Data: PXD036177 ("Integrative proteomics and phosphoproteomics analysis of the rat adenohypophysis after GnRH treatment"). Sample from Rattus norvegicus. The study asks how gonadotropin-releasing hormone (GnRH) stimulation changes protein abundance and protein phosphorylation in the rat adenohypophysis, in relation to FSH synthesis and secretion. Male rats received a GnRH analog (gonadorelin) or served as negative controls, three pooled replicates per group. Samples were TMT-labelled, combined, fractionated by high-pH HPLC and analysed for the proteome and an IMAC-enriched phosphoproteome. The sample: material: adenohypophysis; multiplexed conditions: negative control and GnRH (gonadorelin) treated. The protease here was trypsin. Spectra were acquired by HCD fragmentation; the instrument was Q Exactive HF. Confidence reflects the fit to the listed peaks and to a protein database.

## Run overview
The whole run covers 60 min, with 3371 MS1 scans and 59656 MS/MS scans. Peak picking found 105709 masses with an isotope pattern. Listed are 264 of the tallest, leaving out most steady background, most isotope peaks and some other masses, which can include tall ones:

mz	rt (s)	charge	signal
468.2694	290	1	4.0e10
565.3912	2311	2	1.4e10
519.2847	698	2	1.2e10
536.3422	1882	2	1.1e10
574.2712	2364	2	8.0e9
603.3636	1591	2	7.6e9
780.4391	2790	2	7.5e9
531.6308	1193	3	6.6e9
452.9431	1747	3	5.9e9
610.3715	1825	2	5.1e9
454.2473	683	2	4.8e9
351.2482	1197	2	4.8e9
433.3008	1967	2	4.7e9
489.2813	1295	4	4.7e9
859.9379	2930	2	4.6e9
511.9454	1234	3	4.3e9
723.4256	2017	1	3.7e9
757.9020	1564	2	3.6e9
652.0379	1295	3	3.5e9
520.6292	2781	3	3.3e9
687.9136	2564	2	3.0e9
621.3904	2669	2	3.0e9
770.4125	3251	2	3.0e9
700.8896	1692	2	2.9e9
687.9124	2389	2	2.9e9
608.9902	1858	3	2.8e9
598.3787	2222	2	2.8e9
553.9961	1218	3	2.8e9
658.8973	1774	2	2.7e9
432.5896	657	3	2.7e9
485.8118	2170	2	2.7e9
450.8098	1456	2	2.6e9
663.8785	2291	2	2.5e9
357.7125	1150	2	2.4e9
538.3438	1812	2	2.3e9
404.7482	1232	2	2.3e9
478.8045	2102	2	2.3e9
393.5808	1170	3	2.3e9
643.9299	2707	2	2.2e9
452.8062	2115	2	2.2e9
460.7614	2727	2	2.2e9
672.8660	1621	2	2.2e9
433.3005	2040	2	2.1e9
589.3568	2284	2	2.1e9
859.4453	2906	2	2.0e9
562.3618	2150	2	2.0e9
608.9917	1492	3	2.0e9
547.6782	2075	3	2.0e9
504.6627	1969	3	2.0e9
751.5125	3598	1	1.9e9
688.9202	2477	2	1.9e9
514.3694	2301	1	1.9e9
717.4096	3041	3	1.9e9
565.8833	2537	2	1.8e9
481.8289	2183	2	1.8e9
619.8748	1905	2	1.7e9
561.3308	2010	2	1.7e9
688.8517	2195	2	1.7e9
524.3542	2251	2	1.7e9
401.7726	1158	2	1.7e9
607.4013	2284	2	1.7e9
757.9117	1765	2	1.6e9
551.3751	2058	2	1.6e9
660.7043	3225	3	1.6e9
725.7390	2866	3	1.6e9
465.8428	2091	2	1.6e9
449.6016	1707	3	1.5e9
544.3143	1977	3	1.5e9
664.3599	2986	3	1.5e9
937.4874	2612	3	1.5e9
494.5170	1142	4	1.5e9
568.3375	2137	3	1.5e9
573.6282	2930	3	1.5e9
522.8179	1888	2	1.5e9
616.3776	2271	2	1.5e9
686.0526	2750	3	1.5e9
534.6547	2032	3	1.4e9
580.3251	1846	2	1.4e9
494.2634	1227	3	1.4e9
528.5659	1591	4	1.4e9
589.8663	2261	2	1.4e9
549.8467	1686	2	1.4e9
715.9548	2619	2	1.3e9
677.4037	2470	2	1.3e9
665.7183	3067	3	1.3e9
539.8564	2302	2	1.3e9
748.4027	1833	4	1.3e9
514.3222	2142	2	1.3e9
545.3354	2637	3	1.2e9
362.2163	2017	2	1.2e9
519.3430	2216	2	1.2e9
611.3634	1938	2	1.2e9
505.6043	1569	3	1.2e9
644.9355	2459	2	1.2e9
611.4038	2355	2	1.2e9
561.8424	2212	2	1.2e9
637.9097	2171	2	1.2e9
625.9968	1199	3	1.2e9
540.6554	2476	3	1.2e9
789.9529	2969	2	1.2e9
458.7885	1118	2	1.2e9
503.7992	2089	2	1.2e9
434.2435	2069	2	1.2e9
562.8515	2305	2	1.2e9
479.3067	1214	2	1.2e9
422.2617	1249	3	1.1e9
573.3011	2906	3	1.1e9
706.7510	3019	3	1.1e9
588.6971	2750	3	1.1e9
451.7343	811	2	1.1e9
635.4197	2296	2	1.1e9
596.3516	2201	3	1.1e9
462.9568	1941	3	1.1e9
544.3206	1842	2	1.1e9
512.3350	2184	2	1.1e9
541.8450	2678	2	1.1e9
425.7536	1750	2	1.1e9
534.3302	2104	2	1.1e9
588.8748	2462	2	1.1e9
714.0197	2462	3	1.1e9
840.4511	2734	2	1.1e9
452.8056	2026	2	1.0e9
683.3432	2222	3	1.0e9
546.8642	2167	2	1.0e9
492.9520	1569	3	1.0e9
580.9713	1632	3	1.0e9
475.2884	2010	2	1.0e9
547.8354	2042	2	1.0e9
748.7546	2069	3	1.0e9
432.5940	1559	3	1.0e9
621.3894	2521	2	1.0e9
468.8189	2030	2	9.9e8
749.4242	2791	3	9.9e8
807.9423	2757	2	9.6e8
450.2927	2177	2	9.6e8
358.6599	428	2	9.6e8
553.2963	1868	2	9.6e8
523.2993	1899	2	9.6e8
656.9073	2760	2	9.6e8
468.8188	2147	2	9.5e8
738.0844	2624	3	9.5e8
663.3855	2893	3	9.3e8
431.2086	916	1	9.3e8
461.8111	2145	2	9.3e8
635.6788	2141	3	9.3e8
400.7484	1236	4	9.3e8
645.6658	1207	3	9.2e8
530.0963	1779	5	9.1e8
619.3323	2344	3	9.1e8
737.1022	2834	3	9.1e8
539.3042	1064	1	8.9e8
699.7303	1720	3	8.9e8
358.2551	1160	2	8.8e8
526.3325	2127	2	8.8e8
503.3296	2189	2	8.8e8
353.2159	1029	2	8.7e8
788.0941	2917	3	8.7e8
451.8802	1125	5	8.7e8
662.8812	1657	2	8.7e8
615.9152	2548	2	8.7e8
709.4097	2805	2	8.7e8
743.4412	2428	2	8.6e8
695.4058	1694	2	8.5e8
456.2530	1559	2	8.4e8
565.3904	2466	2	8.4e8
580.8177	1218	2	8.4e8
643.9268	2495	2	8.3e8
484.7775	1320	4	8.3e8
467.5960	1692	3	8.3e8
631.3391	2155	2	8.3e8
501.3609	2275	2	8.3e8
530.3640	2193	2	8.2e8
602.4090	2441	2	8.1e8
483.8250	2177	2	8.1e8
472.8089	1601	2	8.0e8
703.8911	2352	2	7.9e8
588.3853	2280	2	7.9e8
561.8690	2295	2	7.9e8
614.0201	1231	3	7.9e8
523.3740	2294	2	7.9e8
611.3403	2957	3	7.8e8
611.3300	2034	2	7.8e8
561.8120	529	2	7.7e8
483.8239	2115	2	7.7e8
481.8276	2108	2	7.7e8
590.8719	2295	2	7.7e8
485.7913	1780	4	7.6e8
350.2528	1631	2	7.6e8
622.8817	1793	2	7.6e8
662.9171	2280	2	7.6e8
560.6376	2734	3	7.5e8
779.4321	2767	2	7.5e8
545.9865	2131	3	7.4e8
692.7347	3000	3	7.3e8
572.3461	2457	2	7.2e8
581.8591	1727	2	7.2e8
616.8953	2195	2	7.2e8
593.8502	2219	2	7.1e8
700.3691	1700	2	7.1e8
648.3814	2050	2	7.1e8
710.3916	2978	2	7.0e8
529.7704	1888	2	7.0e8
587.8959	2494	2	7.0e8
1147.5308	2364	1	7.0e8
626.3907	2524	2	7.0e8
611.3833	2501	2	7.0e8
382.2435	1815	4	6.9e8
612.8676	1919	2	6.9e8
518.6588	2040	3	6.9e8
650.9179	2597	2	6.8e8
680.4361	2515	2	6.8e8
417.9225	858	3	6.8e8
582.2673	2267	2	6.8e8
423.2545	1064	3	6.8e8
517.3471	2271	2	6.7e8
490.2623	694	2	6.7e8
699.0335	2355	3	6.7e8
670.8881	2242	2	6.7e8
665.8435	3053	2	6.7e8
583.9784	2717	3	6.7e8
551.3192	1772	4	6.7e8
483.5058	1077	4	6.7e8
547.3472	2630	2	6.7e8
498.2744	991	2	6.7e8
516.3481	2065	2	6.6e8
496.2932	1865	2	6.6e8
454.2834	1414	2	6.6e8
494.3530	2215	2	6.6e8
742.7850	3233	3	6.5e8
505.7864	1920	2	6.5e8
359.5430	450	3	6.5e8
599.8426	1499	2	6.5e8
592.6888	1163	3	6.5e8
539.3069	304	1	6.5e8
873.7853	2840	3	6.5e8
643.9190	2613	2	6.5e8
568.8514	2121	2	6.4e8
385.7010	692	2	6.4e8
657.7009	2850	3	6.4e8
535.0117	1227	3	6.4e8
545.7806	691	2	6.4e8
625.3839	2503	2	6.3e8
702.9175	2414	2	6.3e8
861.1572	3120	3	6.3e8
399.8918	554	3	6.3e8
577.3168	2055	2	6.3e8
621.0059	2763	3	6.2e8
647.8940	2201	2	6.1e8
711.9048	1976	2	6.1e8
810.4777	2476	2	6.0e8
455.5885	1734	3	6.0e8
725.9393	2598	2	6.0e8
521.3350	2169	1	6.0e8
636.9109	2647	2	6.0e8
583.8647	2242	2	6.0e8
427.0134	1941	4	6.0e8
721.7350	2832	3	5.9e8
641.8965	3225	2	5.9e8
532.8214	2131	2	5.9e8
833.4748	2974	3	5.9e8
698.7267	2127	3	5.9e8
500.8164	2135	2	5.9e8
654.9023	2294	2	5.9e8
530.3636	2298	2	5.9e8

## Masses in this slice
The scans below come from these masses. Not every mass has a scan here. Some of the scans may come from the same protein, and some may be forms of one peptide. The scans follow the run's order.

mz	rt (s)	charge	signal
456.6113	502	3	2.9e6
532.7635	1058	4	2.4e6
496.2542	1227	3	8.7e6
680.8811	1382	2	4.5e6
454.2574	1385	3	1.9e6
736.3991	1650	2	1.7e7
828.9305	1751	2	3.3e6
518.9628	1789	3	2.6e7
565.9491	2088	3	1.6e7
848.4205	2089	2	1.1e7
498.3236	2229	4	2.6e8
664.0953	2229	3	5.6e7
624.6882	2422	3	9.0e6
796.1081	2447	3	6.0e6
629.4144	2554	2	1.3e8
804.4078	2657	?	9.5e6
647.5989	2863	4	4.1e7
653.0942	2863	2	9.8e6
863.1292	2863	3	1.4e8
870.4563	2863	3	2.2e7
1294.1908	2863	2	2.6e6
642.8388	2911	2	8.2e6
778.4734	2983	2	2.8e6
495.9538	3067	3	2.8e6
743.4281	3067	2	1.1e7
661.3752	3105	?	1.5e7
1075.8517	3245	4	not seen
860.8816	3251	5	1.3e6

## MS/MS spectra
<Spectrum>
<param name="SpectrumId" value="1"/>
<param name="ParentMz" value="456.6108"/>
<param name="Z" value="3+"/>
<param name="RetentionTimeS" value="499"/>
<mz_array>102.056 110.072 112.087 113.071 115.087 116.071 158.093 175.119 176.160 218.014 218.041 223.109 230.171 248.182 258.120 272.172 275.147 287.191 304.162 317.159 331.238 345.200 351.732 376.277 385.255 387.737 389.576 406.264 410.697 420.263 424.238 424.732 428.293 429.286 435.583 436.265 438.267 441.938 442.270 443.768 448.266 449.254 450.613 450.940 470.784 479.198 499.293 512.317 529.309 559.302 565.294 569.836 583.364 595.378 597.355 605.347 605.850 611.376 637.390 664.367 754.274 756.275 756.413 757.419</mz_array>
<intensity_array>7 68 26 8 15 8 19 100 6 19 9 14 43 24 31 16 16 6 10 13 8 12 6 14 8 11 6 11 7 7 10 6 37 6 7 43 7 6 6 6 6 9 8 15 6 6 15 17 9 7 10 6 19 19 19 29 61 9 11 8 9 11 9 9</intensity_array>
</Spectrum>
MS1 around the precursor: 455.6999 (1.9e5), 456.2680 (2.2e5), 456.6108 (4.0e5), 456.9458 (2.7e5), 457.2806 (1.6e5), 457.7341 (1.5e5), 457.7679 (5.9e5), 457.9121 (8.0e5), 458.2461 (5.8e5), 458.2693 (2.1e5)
Leading candidate: (tmt)-DK(tmt)HTGPVR 99%
Protein: Protein transport protein Sec31A (Sec31a, Q9Z2Q1)
Fragment annotation:
110.07 → H immonium
112.09 → R-NH3 immonium
158.09 → y1-NH3
175.12 → y1
230.17 → tag ion
345.20 → b1
351.73 → b2++
420.26 → b3++
450.61 → p-H2O+++
450.94 → p-NH3+++
470.78 → b4++
499.29 → b5++
512.32 → y7++
529.31 → y5
597.36 → b7++

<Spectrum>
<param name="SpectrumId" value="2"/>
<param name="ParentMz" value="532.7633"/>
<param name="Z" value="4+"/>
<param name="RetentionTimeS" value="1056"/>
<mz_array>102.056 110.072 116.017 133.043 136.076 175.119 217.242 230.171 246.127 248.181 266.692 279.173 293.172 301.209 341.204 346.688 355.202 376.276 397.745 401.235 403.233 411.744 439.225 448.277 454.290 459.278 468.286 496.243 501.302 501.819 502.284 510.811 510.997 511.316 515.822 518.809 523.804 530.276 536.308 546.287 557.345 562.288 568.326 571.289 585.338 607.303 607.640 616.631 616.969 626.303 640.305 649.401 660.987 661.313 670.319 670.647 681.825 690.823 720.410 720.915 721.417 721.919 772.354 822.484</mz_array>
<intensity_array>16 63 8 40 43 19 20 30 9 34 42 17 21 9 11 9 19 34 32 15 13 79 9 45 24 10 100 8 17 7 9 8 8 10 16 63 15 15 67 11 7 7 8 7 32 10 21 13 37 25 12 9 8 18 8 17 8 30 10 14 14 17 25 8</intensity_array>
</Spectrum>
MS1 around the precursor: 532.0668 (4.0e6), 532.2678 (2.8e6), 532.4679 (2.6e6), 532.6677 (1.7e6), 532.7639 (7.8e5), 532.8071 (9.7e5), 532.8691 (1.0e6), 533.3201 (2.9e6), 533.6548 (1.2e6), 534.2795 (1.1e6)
Leading candidate: (tmt)-AFHYEC(cam)NNESDK(tmt)R 99%
Protein: Rho GTPase activating protein 45 (Arhgap45, A0ABK0L8V3)
Fragment annotation:
102.06 → E immonium
110.07 → H immonium
133.04 → C(cam) immonium
136.08 → Y immonium
175.12 → y1
230.17 → tag ion
266.69 → y2++
293.17 → b3++
301.21 → b1
439.23 → b5++
448.28 → b2
546.29 → y7++
557.35 → a3
585.34 → b3
626.30 → y8++
681.83 → y9-H2O++
690.82 → y9++
772.35 → y10++

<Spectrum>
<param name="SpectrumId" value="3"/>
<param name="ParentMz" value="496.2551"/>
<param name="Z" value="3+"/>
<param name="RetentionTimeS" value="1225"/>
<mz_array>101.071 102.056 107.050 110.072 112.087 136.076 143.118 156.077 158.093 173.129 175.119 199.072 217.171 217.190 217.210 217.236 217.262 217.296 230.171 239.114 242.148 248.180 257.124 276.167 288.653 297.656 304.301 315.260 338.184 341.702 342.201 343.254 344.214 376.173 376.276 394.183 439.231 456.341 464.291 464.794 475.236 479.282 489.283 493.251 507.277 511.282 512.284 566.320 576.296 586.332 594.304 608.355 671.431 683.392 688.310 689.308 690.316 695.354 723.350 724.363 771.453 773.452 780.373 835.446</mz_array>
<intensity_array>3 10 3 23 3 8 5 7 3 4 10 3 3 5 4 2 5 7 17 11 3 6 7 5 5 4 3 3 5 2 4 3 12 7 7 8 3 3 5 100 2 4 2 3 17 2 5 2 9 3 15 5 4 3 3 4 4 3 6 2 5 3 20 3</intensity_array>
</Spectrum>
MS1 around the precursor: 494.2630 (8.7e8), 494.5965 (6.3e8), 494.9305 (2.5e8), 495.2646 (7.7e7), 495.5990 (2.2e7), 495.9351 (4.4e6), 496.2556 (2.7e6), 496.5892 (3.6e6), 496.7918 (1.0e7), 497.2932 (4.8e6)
Leading candidate: (tmt)-NYSEGLTVHTH 99%
Protein: Protein transport protein Sec31A (Sec31a, Q9Z2Q1)
Fragment annotation:
102.06 → E immonium
110.07 → H immonium
136.08 → Y immonium
156.08 → y1
230.17 → tag ion
239.11 → y2-H2O
257.12 → y2
297.66 → y5++
338.18 → int(TVH)
344.21 → b1
376.17 → y3-H2O
394.18 → y3
439.23 → int(TVHT)
475.24 → y4-H2O
479.28 → a2
493.25 → y4
507.28 → b2
566.32 → a3
576.30 → b3-H2O
594.30 → b3
695.35 → a4
723.35 → b4
780.37 → b5

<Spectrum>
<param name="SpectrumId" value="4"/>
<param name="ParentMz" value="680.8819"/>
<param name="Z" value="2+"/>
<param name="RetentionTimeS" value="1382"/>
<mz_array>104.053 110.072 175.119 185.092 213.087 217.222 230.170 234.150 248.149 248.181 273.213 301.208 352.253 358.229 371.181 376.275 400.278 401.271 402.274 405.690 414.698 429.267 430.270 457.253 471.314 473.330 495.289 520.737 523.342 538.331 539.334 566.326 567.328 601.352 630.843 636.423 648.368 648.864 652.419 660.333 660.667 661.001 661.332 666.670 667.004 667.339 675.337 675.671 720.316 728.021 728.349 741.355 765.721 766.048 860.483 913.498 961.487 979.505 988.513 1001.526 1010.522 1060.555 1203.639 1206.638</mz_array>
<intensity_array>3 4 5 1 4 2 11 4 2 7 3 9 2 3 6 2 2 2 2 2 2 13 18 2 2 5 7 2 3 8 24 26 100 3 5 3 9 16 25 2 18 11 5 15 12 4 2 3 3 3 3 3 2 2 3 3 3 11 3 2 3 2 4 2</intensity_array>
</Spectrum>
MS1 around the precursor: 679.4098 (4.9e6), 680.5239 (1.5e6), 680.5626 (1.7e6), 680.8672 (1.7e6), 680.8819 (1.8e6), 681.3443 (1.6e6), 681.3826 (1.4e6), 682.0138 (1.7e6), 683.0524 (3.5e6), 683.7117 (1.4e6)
Leading candidate: (tmt)-AVAFQNPQTR 90%
Protein: Cytochrome b-c1 complex subunit 2, mitochondrial (Uqcrc2, P32551)
Fragment annotation:
175.12 → y1
230.17 → tag ion
273.21 → a1
301.21 → b1
400.28 → b2
471.31 → b3
860.48 → b6
961.49 → y8
1060.56 → y9

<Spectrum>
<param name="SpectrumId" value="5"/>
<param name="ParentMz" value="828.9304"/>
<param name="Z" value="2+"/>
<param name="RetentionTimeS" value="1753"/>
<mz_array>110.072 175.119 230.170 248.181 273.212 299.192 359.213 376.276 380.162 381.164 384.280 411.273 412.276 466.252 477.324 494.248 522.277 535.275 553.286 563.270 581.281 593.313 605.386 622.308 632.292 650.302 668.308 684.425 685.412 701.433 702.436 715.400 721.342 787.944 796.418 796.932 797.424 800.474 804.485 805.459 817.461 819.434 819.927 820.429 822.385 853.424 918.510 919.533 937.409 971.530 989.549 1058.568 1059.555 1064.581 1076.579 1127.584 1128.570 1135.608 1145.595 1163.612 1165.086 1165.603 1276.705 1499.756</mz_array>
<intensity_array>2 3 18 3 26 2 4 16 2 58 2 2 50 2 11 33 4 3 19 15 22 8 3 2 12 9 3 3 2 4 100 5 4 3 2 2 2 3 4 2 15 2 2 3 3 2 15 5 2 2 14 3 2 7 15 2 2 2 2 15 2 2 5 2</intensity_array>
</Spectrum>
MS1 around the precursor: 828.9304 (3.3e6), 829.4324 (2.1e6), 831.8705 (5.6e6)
Leading candidate: (tmt)-C(triox)LSSATDPQTK(tmt) 90%
Protein: Protein transport protein Sec31A (Sec31a, Q9Z2Q1)
Fragment annotation:
230.17 → tag ion
376.28 → y1
381.16 → b1
466.25 → a2
477.32 → y2
494.25 → b2
553.29 → a3
563.27 → b3-H2O
581.28 → b3
605.39 → y3
650.30 → b4-H2O
668.31 → b4
684.43 → y4-H2O
685.41 → y4-NH3
702.44 → y4
721.34 → b5-H2O
817.46 → y5
819.93 → p-H2O++
820.43 → p-H2O++ isotope
822.39 → b6-H2O
918.51 → y6
937.41 → b7-H2O
971.53 → y7-H2O
989.55 → y7
1058.57 → y8-H2O
1059.56 → y8-NH3
1076.58 → y8
1145.60 → y9-H2O
1163.61 → y9
1276.71 → y10

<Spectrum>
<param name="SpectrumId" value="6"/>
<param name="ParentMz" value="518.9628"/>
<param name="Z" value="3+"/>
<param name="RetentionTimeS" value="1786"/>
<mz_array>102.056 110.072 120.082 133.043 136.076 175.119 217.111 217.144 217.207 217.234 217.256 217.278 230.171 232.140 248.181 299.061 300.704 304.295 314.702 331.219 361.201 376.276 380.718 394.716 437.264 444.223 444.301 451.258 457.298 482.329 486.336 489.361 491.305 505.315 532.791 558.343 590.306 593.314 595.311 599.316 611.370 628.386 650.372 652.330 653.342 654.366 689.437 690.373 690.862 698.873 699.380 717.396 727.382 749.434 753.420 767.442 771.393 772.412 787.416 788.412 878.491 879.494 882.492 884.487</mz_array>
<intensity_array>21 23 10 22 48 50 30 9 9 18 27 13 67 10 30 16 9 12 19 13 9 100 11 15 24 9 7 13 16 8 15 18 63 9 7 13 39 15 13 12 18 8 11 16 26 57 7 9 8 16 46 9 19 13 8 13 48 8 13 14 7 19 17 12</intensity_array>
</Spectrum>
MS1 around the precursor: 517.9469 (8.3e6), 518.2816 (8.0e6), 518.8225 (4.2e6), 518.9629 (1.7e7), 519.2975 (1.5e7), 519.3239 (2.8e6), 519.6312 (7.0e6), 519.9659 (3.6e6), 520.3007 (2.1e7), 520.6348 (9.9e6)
Leading candidate: (tmt)-RLEC(cam)LYDK(tmt) 99%
Protein: Protein transport protein Sec31A (Sec31a, Q9Z2Q1)
Fragment annotation:
102.06 → E immonium
133.04 → C(cam) immonium
136.08 → Y immonium
230.17 → tag ion
314.70 → b3++
376.28 → y1
394.72 → b4++
451.26 → b5++
482.33 → b2-NH3
491.31 → y2
532.79 → b6++
590.31 → b7++
611.37 → b3-NH3
654.37 → y3
749.43 → y4-H2O
767.44 → y4
771.39 → b4-NH3
884.49 → b5-NH3

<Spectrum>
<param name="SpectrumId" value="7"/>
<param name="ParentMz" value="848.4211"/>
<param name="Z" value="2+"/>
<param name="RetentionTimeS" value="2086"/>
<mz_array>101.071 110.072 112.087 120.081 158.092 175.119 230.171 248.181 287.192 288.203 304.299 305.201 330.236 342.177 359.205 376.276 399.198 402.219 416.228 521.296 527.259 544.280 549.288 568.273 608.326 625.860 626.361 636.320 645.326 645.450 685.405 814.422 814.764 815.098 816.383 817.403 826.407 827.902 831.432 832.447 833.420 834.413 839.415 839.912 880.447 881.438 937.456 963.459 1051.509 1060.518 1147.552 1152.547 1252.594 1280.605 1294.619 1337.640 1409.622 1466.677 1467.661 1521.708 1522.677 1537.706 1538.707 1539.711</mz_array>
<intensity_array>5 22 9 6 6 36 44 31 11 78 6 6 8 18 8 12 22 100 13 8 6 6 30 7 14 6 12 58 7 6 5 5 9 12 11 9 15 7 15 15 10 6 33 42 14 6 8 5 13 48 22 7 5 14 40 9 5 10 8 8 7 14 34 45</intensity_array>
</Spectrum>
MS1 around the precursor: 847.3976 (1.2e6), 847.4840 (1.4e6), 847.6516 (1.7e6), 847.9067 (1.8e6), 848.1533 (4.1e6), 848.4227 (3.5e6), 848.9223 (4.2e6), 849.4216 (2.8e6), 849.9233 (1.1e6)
Leading candidate: (tmt)-GDFSPFGNTQGPSR 99%
Protein: Rab3 GTPase-activating protein non-catalytic subunit (Rab3gap2, Q5U1Z0)
Fragment annotation:
101.07 → Q immonium
112.09 → R-NH3 immonium
120.08 → F immonium
158.09 → y1-NH3
175.12 → y1
230.17 → tag ion
287.19 → b1
342.18 → y3-NH3
359.21 → y3
399.20 → y4-NH3
402.22 → b2
416.23 → y4
521.30 → a3
527.26 → y5-NH3
544.28 → y5
549.29 → b3
608.33 → a4
636.32 → b4
645.33 → y6
816.38 → y8
839.42 → p-H2O++
839.91 → p-NH3++
880.45 → b6
937.46 → b7
963.46 → y9
1051.51 → b8
1060.52 → y10
1147.55 → y11
1152.55 → b9
1280.61 → b10
1294.62 → y12
1337.64 → b11
1409.62 → y13
1521.71 → b13

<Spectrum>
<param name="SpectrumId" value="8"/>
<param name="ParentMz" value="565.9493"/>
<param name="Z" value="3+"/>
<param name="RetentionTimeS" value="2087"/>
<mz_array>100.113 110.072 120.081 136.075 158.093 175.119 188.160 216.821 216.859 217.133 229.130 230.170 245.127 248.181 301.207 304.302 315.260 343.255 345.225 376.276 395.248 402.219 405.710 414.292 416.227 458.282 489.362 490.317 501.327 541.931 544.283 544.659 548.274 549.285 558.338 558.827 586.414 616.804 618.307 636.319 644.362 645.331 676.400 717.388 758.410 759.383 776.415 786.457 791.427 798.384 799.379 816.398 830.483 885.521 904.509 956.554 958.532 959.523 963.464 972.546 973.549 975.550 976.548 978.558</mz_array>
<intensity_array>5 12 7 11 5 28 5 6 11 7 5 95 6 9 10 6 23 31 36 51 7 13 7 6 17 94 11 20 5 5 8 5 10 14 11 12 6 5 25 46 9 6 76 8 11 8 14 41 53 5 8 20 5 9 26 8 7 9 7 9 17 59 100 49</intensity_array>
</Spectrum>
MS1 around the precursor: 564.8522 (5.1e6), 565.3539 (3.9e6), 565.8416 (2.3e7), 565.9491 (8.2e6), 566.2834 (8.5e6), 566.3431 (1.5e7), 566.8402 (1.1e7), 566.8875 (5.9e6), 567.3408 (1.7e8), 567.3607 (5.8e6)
The same neutral mass as scan 7, in a different charge state and at about the same time. The peaks in common include that scan's b3, b4, y1, y4, y5, y6, y8 and y9.
Leading candidate: (tmt)-GDFSPFGNTQGPSR 99%
Protein: Rab3 GTPase-activating protein non-catalytic subunit (Rab3gap2, Q5U1Z0)
Fragment annotation:
120.08 → F immonium
158.09 → y1-NH3
175.12 → y1
230.17 → tag ion
245.13 → y2-NH3
402.22 → b2
416.23 → y4
544.28 → y5
549.29 → b3
618.31 → b4-H2O
636.32 → b4
645.33 → y6
759.38 → y7
798.38 → y8-H2O
799.38 → y8-NH3
816.40 → y8
963.46 → y9
Probable co-eluting peptide: (tmt)-ALSLGDVAR, 2+, precursor 565.84. Ions: y3 345.23, b2 414.29, b3 501.33, y7 717.39, b6 786.46, b7 885.52

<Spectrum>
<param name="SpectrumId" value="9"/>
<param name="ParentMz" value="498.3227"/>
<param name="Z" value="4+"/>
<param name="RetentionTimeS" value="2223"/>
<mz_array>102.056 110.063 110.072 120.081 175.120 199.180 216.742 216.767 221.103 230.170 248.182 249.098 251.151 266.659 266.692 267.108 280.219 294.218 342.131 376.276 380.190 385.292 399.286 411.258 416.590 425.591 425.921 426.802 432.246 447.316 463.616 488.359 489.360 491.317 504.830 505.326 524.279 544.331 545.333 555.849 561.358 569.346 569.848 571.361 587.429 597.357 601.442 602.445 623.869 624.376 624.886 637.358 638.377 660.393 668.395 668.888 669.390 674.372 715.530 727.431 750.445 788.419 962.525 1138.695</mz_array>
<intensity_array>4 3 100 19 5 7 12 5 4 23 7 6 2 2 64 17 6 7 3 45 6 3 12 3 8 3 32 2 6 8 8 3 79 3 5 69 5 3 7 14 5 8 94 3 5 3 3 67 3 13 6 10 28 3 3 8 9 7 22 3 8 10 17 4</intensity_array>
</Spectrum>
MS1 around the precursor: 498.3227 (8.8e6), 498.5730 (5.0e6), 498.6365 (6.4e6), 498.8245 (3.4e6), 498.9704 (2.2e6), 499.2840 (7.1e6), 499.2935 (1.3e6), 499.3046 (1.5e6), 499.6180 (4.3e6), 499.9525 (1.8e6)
Leading candidate: (tmt)-K(tmt)PIPDEHLILK(tmt) 99%
Protein: Protein transport protein Sec31A (Sec31a, Q9Z2Q1)
Fragment annotation:
102.06 → E immonium
110.07 → H immonium
230.17 → tag ion
249.10 → int(EH-H2O)
251.15 → int(HL)
267.11 → int(EH)
294.22 → b1++
342.13 → int(PDE)
376.28 → y1
380.19 → int(EHL)
399.29 → b3++
425.92 → b7+++
426.80 → y5++
463.62 → b8+++
489.36 → y2
491.32 → y6++
505.33 → b5++
569.85 → b6++
587.43 → b1
597.36 → y8++
602.45 → y3
638.38 → b7++
715.53 → y4
1138.70 → b6

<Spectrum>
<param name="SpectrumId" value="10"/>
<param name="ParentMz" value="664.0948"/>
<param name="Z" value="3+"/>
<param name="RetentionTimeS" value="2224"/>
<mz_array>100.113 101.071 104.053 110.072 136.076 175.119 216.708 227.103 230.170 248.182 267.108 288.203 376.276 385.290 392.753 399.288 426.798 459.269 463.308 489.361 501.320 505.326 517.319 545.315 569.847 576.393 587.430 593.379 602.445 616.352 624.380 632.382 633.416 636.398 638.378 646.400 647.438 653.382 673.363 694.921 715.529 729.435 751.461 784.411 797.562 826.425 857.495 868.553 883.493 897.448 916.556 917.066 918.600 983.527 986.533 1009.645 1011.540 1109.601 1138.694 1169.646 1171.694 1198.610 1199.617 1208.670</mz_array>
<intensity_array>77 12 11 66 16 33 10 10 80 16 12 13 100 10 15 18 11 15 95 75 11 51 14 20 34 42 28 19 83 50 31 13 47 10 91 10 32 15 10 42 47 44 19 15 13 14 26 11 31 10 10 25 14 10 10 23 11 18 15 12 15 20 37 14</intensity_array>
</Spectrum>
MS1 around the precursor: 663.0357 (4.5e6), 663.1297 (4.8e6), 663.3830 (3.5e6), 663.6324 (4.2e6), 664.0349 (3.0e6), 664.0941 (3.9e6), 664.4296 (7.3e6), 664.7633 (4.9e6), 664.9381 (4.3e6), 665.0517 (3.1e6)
Same neutral mass as scan 9, at another charge and at about the same time. The peaks in common include that scan's b6, b6++, b7++, y1, y2, y3, y4 and y5++.
Leading candidate: (tmt)-K(tmt)PIPDEHLILK(tmt) 99%
Protein: Protein transport protein Sec31A (Sec31a, Q9Z2Q1)
Fragment annotation:
110.07 → H immonium
230.17 → tag ion
376.28 → y1
399.29 → b3++
426.80 → y5++
489.36 → y2
505.33 → b5++
569.85 → b6++
587.43 → b1
602.45 → y3
638.38 → b7++
694.92 → b8++
715.53 → y4
751.46 → b9++
797.56 → b3
1009.65 → b5
1138.69 → b6

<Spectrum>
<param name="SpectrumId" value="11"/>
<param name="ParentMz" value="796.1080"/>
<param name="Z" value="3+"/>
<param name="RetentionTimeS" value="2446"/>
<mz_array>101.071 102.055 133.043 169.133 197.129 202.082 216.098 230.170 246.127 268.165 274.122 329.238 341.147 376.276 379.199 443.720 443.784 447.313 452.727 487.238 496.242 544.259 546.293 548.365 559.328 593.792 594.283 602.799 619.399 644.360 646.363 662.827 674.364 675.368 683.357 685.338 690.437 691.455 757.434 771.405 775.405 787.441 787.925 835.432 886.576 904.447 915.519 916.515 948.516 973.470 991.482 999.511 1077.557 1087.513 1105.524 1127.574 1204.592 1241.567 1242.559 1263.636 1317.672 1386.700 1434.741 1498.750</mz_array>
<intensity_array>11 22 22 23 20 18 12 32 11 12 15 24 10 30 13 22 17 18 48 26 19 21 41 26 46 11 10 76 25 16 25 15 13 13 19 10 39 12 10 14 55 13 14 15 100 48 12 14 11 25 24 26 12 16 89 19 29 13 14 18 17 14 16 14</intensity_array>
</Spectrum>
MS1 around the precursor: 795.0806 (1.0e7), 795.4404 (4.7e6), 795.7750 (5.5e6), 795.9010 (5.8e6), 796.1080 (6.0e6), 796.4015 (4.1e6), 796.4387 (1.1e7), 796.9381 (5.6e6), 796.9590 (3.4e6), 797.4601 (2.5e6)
Leading candidate: (tmt)-AMNPQDLQNTGVPVAATAK(tmt) via the M+2 peak 99%
Protein: Rab3 GTPase-activating protein non-catalytic subunit (Rab3gap2, Q5U1Z0)
Fragment annotation:
101.07 → Q immonium
230.17 → tag ion
376.28 → y1
443.78 → y7++
447.31 → y2
546.29 → b3
548.37 → y3
619.40 → y4
690.44 → y5
771.41 → b5
999.51 → b7
1127.57 → b8
1498.75 → b12

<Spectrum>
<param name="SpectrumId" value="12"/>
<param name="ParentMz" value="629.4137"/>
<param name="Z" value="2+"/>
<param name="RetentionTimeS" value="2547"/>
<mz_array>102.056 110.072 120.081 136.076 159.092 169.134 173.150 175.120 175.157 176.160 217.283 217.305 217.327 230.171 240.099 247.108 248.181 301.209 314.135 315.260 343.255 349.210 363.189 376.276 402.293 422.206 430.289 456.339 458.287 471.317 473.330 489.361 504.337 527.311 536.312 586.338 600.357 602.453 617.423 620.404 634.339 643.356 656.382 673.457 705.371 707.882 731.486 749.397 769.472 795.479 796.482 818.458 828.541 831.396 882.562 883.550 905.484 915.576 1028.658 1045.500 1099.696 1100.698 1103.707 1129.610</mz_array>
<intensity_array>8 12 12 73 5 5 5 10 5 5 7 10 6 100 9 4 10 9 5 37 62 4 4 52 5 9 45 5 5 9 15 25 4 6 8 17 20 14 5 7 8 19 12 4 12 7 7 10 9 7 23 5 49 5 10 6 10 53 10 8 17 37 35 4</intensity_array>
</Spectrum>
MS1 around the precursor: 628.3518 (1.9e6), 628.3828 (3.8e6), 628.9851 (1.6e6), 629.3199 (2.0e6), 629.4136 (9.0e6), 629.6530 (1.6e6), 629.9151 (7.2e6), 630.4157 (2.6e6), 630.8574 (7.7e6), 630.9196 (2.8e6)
Leading candidate: (tmt)-LSPELLK(tmt) 55% / (tmt)-ISPEILK(tmt) 30%
The I/L forms fit the peaks equally well.
Protein: Rab3 GTPase-activating protein non-catalytic subunit (Rab3gap2, Q5U1Z0)
Fragment annotation, assuming the first:
102.06 → E immonium
230.17 → tag ion
314.14 → int(SPE)
315.26 → a1
343.26 → b1
376.28 → y1
402.29 → a2
430.29 → b2
458.29 → y6++
489.36 → y2
602.45 → y3
620.40 → p-H2O++
656.38 → b4
731.49 → y4
769.47 → b5
828.54 → y5
882.56 → b6
915.58 → y6

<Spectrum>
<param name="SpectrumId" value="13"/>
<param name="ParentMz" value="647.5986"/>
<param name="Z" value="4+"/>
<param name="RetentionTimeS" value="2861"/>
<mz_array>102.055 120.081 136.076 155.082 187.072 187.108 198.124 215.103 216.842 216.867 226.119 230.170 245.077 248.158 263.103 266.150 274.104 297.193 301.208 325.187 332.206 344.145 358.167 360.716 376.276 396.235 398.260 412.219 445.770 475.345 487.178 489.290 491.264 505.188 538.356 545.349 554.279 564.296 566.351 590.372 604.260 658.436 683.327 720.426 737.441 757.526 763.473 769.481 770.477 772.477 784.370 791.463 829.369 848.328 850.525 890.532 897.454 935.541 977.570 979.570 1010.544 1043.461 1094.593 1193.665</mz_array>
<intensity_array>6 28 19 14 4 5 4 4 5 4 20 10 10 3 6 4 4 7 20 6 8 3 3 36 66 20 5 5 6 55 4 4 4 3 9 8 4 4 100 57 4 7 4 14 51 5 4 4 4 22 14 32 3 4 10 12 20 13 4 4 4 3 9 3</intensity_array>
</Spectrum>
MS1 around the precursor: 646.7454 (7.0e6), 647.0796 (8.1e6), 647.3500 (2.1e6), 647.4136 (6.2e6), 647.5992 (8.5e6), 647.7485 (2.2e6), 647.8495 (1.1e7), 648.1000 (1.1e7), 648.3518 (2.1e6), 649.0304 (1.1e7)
Leading candidate: (tmt)-APPAPGAVSGSSGEVDELFDVK(tmt) 99%
Protein: Coatomer subunit epsilon (Cope, A6KA59)
Fragment annotation:
102.06 → E immonium
120.08 → F immonium
155.08 → int(PG)
187.07 → int(GE)
187.11 → int(VS)
215.10 → int(VD)
226.12 → int(APG)
230.17 → tag ion
245.08 → int(DE)
263.10 → int(FD)
266.15 → int(PPA)
274.10 → int(SGE)
301.21 → b1
325.19 → int(PGAV)
344.15 → int(EVD)
376.28 → y1
398.26 → b2
412.22 → int(PGAVS)
475.35 → y2
491.26 → int(PPAPGA)
538.36 → a4
566.35 → b4
590.37 → y3
720.43 → b6
737.44 → y4
763.47 → a7
791.46 → b7
850.53 → y5
890.53 → b8
977.57 → b9
979.57 → y6
1094.59 → y7
1193.67 → y8

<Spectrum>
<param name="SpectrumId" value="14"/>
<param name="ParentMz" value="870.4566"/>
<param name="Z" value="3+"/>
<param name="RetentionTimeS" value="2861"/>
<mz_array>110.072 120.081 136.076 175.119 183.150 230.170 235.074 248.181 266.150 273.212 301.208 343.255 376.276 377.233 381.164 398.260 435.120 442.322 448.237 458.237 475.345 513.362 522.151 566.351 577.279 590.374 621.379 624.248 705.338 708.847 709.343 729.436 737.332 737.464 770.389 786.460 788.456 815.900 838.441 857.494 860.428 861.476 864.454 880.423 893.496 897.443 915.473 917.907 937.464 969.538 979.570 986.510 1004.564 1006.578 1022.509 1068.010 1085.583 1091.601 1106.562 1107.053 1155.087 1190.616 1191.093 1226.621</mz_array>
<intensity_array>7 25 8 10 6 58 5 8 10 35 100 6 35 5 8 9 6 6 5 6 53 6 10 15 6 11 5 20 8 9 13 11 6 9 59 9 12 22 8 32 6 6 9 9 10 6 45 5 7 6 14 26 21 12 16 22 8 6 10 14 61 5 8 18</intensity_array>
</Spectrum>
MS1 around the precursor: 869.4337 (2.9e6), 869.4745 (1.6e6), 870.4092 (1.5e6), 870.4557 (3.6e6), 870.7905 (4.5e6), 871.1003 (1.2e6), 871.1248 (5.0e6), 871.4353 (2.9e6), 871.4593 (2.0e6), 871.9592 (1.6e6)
Leading candidate: (tmt)-APPAPGAVSGSSGEVDELFDVK(tmt) and a sodium ion in place of a proton (+21.982 Da), position not fixed by the fragments 40%
Protein: Coatomer subunit epsilon (Cope, A6KA59), if the peptide is right
Fragment annotation:
120.08 → F immonium
230.17 → tag ion
266.15 → int(PPA)
273.21 → a1
301.21 → b1
376.28 → y1
398.26 → b2
475.35 → y2
566.35 → b4
590.37 → y3
770.39 → y21+++
860.43 → y14++
864.45 → p-H2O+++
979.57 → y6
1022.51 → y18++
1106.56 → y20++
1155.09 → y21++

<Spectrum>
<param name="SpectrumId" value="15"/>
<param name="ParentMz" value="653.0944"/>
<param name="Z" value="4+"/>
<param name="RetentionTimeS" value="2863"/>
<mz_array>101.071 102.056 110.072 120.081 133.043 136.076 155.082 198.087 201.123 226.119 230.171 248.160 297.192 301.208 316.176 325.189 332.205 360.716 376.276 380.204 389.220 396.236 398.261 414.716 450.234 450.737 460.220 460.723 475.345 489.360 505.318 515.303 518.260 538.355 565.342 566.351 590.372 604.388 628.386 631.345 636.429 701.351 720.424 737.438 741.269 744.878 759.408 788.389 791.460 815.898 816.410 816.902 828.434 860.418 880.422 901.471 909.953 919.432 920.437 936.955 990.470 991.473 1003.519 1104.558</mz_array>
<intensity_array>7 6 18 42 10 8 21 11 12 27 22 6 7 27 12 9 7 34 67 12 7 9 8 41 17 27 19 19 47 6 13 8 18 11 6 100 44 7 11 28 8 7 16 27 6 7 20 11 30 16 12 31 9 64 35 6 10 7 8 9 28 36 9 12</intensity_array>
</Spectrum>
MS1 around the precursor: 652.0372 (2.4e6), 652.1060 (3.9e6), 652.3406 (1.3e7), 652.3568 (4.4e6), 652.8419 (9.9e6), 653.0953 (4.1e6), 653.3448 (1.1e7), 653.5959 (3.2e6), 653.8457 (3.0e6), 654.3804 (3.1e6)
Against scan 13, this peptide measures about 21.98 Da heavier. Recurring here: scan 13's b2, b4, b6, b7, y1, y2, y3 and y4.
Leading candidate: (tmt)-APPAPGAVSGSSGEVDELFDVK(tmt) + a sodium ion in place of a proton (+21.982 Da) (site open) 90%
Protein: Coatomer subunit epsilon (Cope, A6KA59)
Fragment annotation:
102.06 → E immonium
120.08 → F immonium
155.08 → int(PG)
226.12 → int(APG)
230.17 → tag ion
301.21 → b1
325.19 → int(PGAV)
376.28 → y1
398.26 → b2
475.35 → y2
538.36 → a4
566.35 → b4
590.37 → y3
720.42 → b6
737.44 → y4
744.88 → y11++
788.39 → y12++
791.46 → b7
816.90 → y13++
860.42 → y14++
909.95 → y15++
936.96 → y16-NH3++

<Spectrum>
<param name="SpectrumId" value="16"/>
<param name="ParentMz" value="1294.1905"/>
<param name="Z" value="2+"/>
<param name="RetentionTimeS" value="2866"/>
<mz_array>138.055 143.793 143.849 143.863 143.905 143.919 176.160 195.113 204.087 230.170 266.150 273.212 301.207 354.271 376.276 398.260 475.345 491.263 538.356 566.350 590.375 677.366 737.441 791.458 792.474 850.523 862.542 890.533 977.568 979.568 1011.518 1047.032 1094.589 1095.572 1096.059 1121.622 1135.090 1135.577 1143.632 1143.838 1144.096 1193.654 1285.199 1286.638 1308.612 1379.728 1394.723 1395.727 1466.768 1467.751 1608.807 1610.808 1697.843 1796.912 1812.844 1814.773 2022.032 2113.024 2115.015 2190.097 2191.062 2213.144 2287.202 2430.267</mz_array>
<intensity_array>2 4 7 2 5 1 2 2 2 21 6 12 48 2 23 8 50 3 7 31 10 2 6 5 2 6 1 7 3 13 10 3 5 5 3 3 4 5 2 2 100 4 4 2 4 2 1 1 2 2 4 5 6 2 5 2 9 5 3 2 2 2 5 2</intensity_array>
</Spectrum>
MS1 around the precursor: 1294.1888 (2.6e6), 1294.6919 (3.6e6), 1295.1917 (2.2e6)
Same neutral mass as scan 13, in a different charge state and at about the same time. Recurring here: that scan's y1, y2, y3, y4, y5, y6, y7 and y8.
Leading candidate: (tmt)-APPAPGAVSGSSGEVDELFDVK(tmt) 99%
Protein: Coatomer subunit epsilon (Cope, A6KA59)
Fragment annotation:
195.11 → int(PP)
230.17 → tag ion
266.15 → int(PPA)
273.21 → a1
301.21 → b1
376.28 → y1
398.26 → b2
475.35 → y2
491.26 → int(PPAPGA)
538.36 → a4
566.35 → b4
590.38 → y3
737.44 → y4
791.46 → b7
850.52 → y5
890.53 → b8
977.57 → b9
979.57 → y6
1011.52 → y18++
1047.03 → y19++
1094.59 → y7
1095.57 → y20++
1121.62 → b11
1135.09 → y21-H2O++
1135.58 → y21-NH3++
1144.10 → y21++
1193.65 → y8
1285.20 → p-H2O++
1379.73 → y10
1394.72 → b14
1395.73 → b14 isotope
1466.77 → y11
1608.81 → b16
1610.81 → y13
1697.84 → y14
1796.91 → y15
2022.03 → y18
2113.02 → b20
2190.10 → y20
2287.20 → y21

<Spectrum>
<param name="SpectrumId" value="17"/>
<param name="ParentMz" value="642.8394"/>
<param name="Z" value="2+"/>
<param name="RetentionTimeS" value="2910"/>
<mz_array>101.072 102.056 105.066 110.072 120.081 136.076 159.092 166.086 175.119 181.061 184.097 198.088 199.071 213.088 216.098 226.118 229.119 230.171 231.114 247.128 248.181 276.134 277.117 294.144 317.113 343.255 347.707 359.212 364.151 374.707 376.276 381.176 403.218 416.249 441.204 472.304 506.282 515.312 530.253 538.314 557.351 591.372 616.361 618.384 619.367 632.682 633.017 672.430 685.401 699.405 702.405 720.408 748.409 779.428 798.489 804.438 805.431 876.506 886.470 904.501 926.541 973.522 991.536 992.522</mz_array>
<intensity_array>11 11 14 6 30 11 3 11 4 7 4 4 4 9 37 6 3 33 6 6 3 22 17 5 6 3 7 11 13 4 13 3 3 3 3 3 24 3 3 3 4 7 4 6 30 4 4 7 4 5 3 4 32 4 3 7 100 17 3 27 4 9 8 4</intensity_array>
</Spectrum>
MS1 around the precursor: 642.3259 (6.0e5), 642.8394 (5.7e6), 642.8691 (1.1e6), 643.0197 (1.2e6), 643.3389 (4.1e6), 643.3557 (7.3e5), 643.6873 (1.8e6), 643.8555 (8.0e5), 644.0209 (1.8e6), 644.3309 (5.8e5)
Leading candidate: (tmt)-EFIEGVSQF 99%
Protein: Calcineurin subunit B type 1 (Ppp3r1, P63100)
Fragment annotation:
101.07 → Q immonium
102.06 → E immonium
120.08 → F immonium
166.09 → y1
198.09 → int(SQ-H2O)
216.10 → int(SQ)
230.17 → tag ion
276.13 → y2-H2O
277.12 → y2-NH3
294.14 → y2
359.21 → b1
364.15 → y3-NH3
381.18 → y3
506.28 → b2
591.37 → a3
619.37 → b3
748.41 → b4
805.43 → b5
876.51 → a6
904.50 → b6
973.52 → b7-H2O
991.54 → b7

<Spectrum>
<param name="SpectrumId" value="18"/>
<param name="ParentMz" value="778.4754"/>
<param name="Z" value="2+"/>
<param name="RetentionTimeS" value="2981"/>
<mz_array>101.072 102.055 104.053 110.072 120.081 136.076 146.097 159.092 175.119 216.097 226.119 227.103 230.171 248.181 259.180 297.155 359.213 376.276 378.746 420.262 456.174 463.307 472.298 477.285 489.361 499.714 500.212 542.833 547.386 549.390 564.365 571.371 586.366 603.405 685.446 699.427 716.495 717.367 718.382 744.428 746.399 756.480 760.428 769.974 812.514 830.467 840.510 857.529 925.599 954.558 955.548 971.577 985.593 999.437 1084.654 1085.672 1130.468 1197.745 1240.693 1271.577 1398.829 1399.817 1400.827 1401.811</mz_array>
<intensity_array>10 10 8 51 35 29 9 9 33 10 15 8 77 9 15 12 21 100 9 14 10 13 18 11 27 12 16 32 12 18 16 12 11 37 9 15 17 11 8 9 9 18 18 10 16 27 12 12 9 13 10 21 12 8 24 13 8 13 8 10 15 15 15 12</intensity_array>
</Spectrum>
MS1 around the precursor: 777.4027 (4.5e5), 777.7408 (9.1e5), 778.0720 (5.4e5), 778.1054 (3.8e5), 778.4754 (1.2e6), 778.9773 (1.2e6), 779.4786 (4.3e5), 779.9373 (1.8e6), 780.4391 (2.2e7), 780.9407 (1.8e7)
Leading candidate: (tmt)-ELVQLLQQTVR 99%
Protein: TBC1 domain family, member 2B (Tbc1d2b, A0A8I6ALB6)
Fragment annotation:
101.07 → Q immonium
102.06 → E immonium
175.12 → y1
230.17 → tag ion
359.21 → b1
420.26 → y7-H2O++
472.30 → b2
542.83 → y9++
571.37 → b3
699.43 → b4
744.43 → y6
769.97 → p-NH3++
812.51 → b5
840.51 → y7-NH3
857.53 → y7
925.60 → b6
985.59 → y8
1084.65 → y9
1197.75 → y10

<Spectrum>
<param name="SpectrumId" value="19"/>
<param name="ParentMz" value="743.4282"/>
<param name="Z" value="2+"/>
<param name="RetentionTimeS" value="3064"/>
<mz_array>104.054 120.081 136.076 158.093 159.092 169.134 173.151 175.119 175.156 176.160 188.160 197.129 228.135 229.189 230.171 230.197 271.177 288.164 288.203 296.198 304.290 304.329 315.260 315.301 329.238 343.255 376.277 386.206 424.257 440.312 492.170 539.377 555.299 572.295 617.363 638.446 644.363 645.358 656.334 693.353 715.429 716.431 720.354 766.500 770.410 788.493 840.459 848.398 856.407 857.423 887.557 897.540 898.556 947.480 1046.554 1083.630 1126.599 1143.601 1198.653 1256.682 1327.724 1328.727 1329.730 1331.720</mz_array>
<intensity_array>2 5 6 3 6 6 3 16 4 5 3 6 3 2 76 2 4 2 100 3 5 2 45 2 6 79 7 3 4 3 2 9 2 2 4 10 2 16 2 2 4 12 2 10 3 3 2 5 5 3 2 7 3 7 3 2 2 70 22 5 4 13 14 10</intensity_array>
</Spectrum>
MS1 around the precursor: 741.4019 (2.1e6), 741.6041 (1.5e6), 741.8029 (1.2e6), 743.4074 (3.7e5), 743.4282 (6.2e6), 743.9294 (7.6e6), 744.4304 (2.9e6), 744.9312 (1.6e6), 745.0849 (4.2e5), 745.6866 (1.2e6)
Leading candidate: (tmt)-LPVVQMWDLR 99%
Protein: Protein transport protein Sec31A (Sec31a, Q9Z2Q1)
Fragment annotation:
104.05 → M immonium
158.09 → y1-NH3
159.09 → W immonium
169.13 → int(PV-CO)
175.12 → y1
197.13 → int(PV)
228.14 → int(VQ)
230.17 → tag ion
271.18 → y2-NH3
288.20 → y2
296.20 → int(PVV)
315.26 → a1
343.26 → b1
386.21 → y3-NH3
424.26 → int(PVVQ)
440.31 → b2
539.38 → b3
555.30 → int(PVVQM)
572.30 → y9++
638.45 → b4
720.35 → y5
766.50 → b5
848.40 → y6
897.54 → b6
947.48 → y7
1046.55 → y8
1083.63 → b7
1143.60 → y9
1198.65 → b8

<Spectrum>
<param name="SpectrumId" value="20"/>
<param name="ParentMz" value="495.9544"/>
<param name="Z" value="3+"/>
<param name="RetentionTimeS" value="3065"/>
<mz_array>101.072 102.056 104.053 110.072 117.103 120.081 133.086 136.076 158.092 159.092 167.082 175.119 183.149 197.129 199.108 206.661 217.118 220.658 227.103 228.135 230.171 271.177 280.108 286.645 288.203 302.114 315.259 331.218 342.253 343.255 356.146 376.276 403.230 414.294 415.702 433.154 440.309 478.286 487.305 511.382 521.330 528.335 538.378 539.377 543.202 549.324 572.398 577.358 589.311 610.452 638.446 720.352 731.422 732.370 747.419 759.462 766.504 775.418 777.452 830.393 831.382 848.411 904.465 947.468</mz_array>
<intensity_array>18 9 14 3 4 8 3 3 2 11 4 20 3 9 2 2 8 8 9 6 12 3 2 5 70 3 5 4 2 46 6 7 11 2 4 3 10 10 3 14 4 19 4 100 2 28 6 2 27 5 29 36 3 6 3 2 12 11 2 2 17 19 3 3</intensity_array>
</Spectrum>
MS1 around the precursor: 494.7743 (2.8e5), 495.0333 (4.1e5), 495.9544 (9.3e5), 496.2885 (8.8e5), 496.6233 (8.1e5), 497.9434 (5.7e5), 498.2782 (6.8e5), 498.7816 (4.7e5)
Same neutral mass as scan 19, in a different charge state and at about the same time. Shared peaks include that scan's b2, b3, b4, b5, y1, y2, y5 and y6.
Leading candidate: (tmt)-LPVVQMWDLR 99%
Protein: Protein transport protein Sec31A (Sec31a, Q9Z2Q1)
Fragment annotation:
101.07 → Q immonium
104.05 → M immonium
158.09 → y1-NH3
159.09 → W immonium
175.12 → y1
197.13 → int(PV)
228.14 → int(VQ)
230.17 → tag ion
271.18 → y2-NH3
286.65 → y4-NH3++
288.20 → y2
302.11 → int(WD)
315.26 → a1
343.26 → b1
403.23 → y3
415.70 → y6-H2O++
433.15 → int(MWD)
440.31 → b2
511.38 → a3
539.38 → b3
589.31 → y4
610.45 → a4
638.45 → b4
720.35 → y5
766.50 → b5
830.39 → y6-H2O
831.38 → y6-NH3
848.41 → y6

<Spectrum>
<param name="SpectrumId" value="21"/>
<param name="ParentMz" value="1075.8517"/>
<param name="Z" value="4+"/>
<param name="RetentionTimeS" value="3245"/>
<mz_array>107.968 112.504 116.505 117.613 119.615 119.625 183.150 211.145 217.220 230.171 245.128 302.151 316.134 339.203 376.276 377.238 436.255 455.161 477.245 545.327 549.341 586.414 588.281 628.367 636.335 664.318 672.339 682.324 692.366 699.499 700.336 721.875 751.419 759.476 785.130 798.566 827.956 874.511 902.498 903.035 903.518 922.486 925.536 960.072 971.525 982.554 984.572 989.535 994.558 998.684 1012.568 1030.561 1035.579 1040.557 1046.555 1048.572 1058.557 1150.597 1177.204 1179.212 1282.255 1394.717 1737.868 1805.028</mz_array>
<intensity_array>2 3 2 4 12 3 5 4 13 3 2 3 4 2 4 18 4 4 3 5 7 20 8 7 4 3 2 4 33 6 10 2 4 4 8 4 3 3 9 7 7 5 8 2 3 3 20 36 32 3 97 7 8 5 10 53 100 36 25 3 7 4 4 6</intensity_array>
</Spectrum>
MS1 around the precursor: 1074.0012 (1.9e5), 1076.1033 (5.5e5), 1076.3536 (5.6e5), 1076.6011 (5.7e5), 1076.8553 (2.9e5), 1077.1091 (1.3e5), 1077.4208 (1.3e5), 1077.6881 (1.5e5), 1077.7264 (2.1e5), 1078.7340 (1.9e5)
Leading candidate: (tmt)-LSSSFGNLDPFGTGQPLPPLQIPQQTSQHSIVLPLK(tmt) 90%
Protein: Protein transport protein Sec31A (Sec31a, Q9Z2Q1)
Fragment annotation:
230.17 → tag ion
302.15 → int(PFG)
339.20 → int(QPL)
376.28 → y1
436.26 → int(QPLP)
549.34 → int(PPLQI)
586.41 → y3
588.28 → int(PFGTGQ)
699.50 → y4
751.42 → b5
785.13 → y19+++
798.57 → y5
903.04 → y14++
922.49 → b7
998.68 → y7
1035.58 → b8
1150.60 → b9
1177.20 → y19++
1282.26 → y21++
1394.72 → b11
1737.87 → b15

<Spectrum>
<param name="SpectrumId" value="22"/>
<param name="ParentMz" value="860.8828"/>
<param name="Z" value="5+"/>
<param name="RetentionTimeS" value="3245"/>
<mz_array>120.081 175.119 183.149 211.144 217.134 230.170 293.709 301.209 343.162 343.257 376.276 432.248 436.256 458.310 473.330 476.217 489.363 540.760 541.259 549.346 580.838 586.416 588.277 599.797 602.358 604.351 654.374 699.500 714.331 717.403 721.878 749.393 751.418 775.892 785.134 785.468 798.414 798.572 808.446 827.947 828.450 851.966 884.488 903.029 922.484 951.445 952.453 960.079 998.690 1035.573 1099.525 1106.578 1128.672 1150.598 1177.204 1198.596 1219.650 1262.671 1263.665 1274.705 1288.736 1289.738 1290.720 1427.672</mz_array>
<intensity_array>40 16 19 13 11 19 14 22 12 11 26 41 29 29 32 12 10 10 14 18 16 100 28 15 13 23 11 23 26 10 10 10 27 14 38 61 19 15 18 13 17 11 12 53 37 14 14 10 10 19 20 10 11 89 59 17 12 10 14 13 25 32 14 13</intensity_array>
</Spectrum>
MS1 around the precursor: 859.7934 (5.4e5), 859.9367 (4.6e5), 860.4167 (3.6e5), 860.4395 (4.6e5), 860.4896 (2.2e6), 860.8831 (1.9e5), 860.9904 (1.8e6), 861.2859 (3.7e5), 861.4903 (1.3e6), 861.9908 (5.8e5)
The same neutral mass as scan 21, in a different charge state and at about the same time. The peaks in common include that scan's y1, y3, y4, y5, y7, y14++, y19++ and y19+++.
Leading candidate: (tmt)-LSSSFGNLDPFGTGQPLPPLQIPQQTSQHSIVLPLK(tmt) 90%
Protein: Protein transport protein Sec31A (Sec31a, Q9Z2Q1)
Fragment annotation:
120.08 → F immonium
183.15 → int(PL-CO)
211.14 → int(PL)
230.17 → tag ion
293.71 → y3++
343.16 → int(NLD)
343.26 → b1
376.28 → y1
436.26 → int(QPLP)
489.36 → y2
549.35 → int(PPLQI)
586.42 → y3
588.28 → int(PFGTGQ)
602.36 → y14+++
604.35 → b4
699.50 → y4
751.42 → b5
785.13 → y19+++
785.47 → y19+++ isotope
798.57 → y5
808.45 → b6
903.03 → y14++
922.48 → b7
998.69 → y7
1035.57 → b8
1128.67 → y18++
1150.60 → b9
1177.20 → y19++

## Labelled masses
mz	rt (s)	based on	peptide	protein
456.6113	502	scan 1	(tmt)-DK(tmt)HTGPVR	Sec31a
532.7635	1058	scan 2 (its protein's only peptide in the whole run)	(tmt)-AFHYEC(cam)NNESDK(tmt)R	Arhgap45 (rests on one peptide)
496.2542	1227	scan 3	(tmt)-NYSEGLTVHTH	Sec31a
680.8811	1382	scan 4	(tmt)-AVAFQNPQTR	Uqcrc2
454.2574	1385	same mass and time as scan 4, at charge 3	(tmt)-AVAFQNPQTR	Uqcrc2
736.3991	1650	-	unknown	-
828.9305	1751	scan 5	(tmt)-C(triox)LSSATDPQTK(tmt)	Sec31a
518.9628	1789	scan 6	(tmt)-RLEC(cam)LYDK(tmt)	Sec31a
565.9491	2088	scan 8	(tmt)-GDFSPFGNTQGPSR	Rab3gap2
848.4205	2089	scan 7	(tmt)-GDFSPFGNTQGPSR	Rab3gap2
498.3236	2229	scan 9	(tmt)-K(tmt)PIPDEHLILK(tmt)	Sec31a
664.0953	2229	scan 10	(tmt)-K(tmt)PIPDEHLILK(tmt)	Sec31a
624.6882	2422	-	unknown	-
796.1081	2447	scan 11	(tmt)-AMNPQDLQNTGVPVAATAK(tmt) via the M+2 peak	Rab3gap2
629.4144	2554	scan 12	(tmt)-LSPELLK(tmt) (I or L uncertain)	Rab3gap2
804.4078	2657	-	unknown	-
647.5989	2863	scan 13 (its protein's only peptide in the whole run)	(tmt)-APPAPGAVSGSSGEVDELFDVK(tmt)	Cope (rests on one peptide)
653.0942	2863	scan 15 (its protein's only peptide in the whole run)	(tmt)-APPAPGAVSGSSGEVDELFDVK(tmt) plus a sodium ion in place of a proton (+21.982 Da), site not determined	Cope (rests on one peptide)
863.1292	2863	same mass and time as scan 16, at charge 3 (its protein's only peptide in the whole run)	(tmt)-APPAPGAVSGSSGEVDELFDVK(tmt)	Cope (rests on one peptide)
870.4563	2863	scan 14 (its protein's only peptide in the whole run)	(tmt)-APPAPGAVSGSSGEVDELFDVK(tmt) with a sodium ion in place of a proton (+21.982 Da) (unlocalised) (only a guess)	Cope, if the peptide is right (rests on one peptide)
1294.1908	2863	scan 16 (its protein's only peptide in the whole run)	(tmt)-APPAPGAVSGSSGEVDELFDVK(tmt)	Cope (rests on one peptide)
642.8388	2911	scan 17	(tmt)-EFIEGVSQF	Ppp3r1
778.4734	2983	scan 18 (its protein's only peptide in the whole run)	(tmt)-ELVQLLQQTVR	Tbc1d2b (rests on one peptide)
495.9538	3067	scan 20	(tmt)-LPVVQMWDLR	Sec31a
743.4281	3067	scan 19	(tmt)-LPVVQMWDLR	Sec31a
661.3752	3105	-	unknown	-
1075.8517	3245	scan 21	(tmt)-LSSSFGNLDPFGTGQPLPPLQIPQQTSQHSIVLPLK(tmt)	Sec31a
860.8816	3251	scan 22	(tmt)-LSSSFGNLDPFGTGQPLPPLQIPQQTSQHSIVLPLK(tmt)	Sec31a

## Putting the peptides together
- Scans 1, 3, 5, 6, 9, 10, 19, 20, 21 and 22: 7 peptides of Protein transport protein Sec31A (Sec31a, Q9Z2Q1). These scans cover residues 119-126, 238-247, 349-384, 1139-1149, 1159-1169, 1178-1185 and 1210-1220 of its 1249 residues.
- Scans 7, 8, 11 and 12: 3 peptides of Rab3 GTPase-activating protein non-catalytic subunit (Rab3gap2, Q5U1Z0). These scans cover residues 445-458, 949-955 and 1336-1354 of its 1386 residues.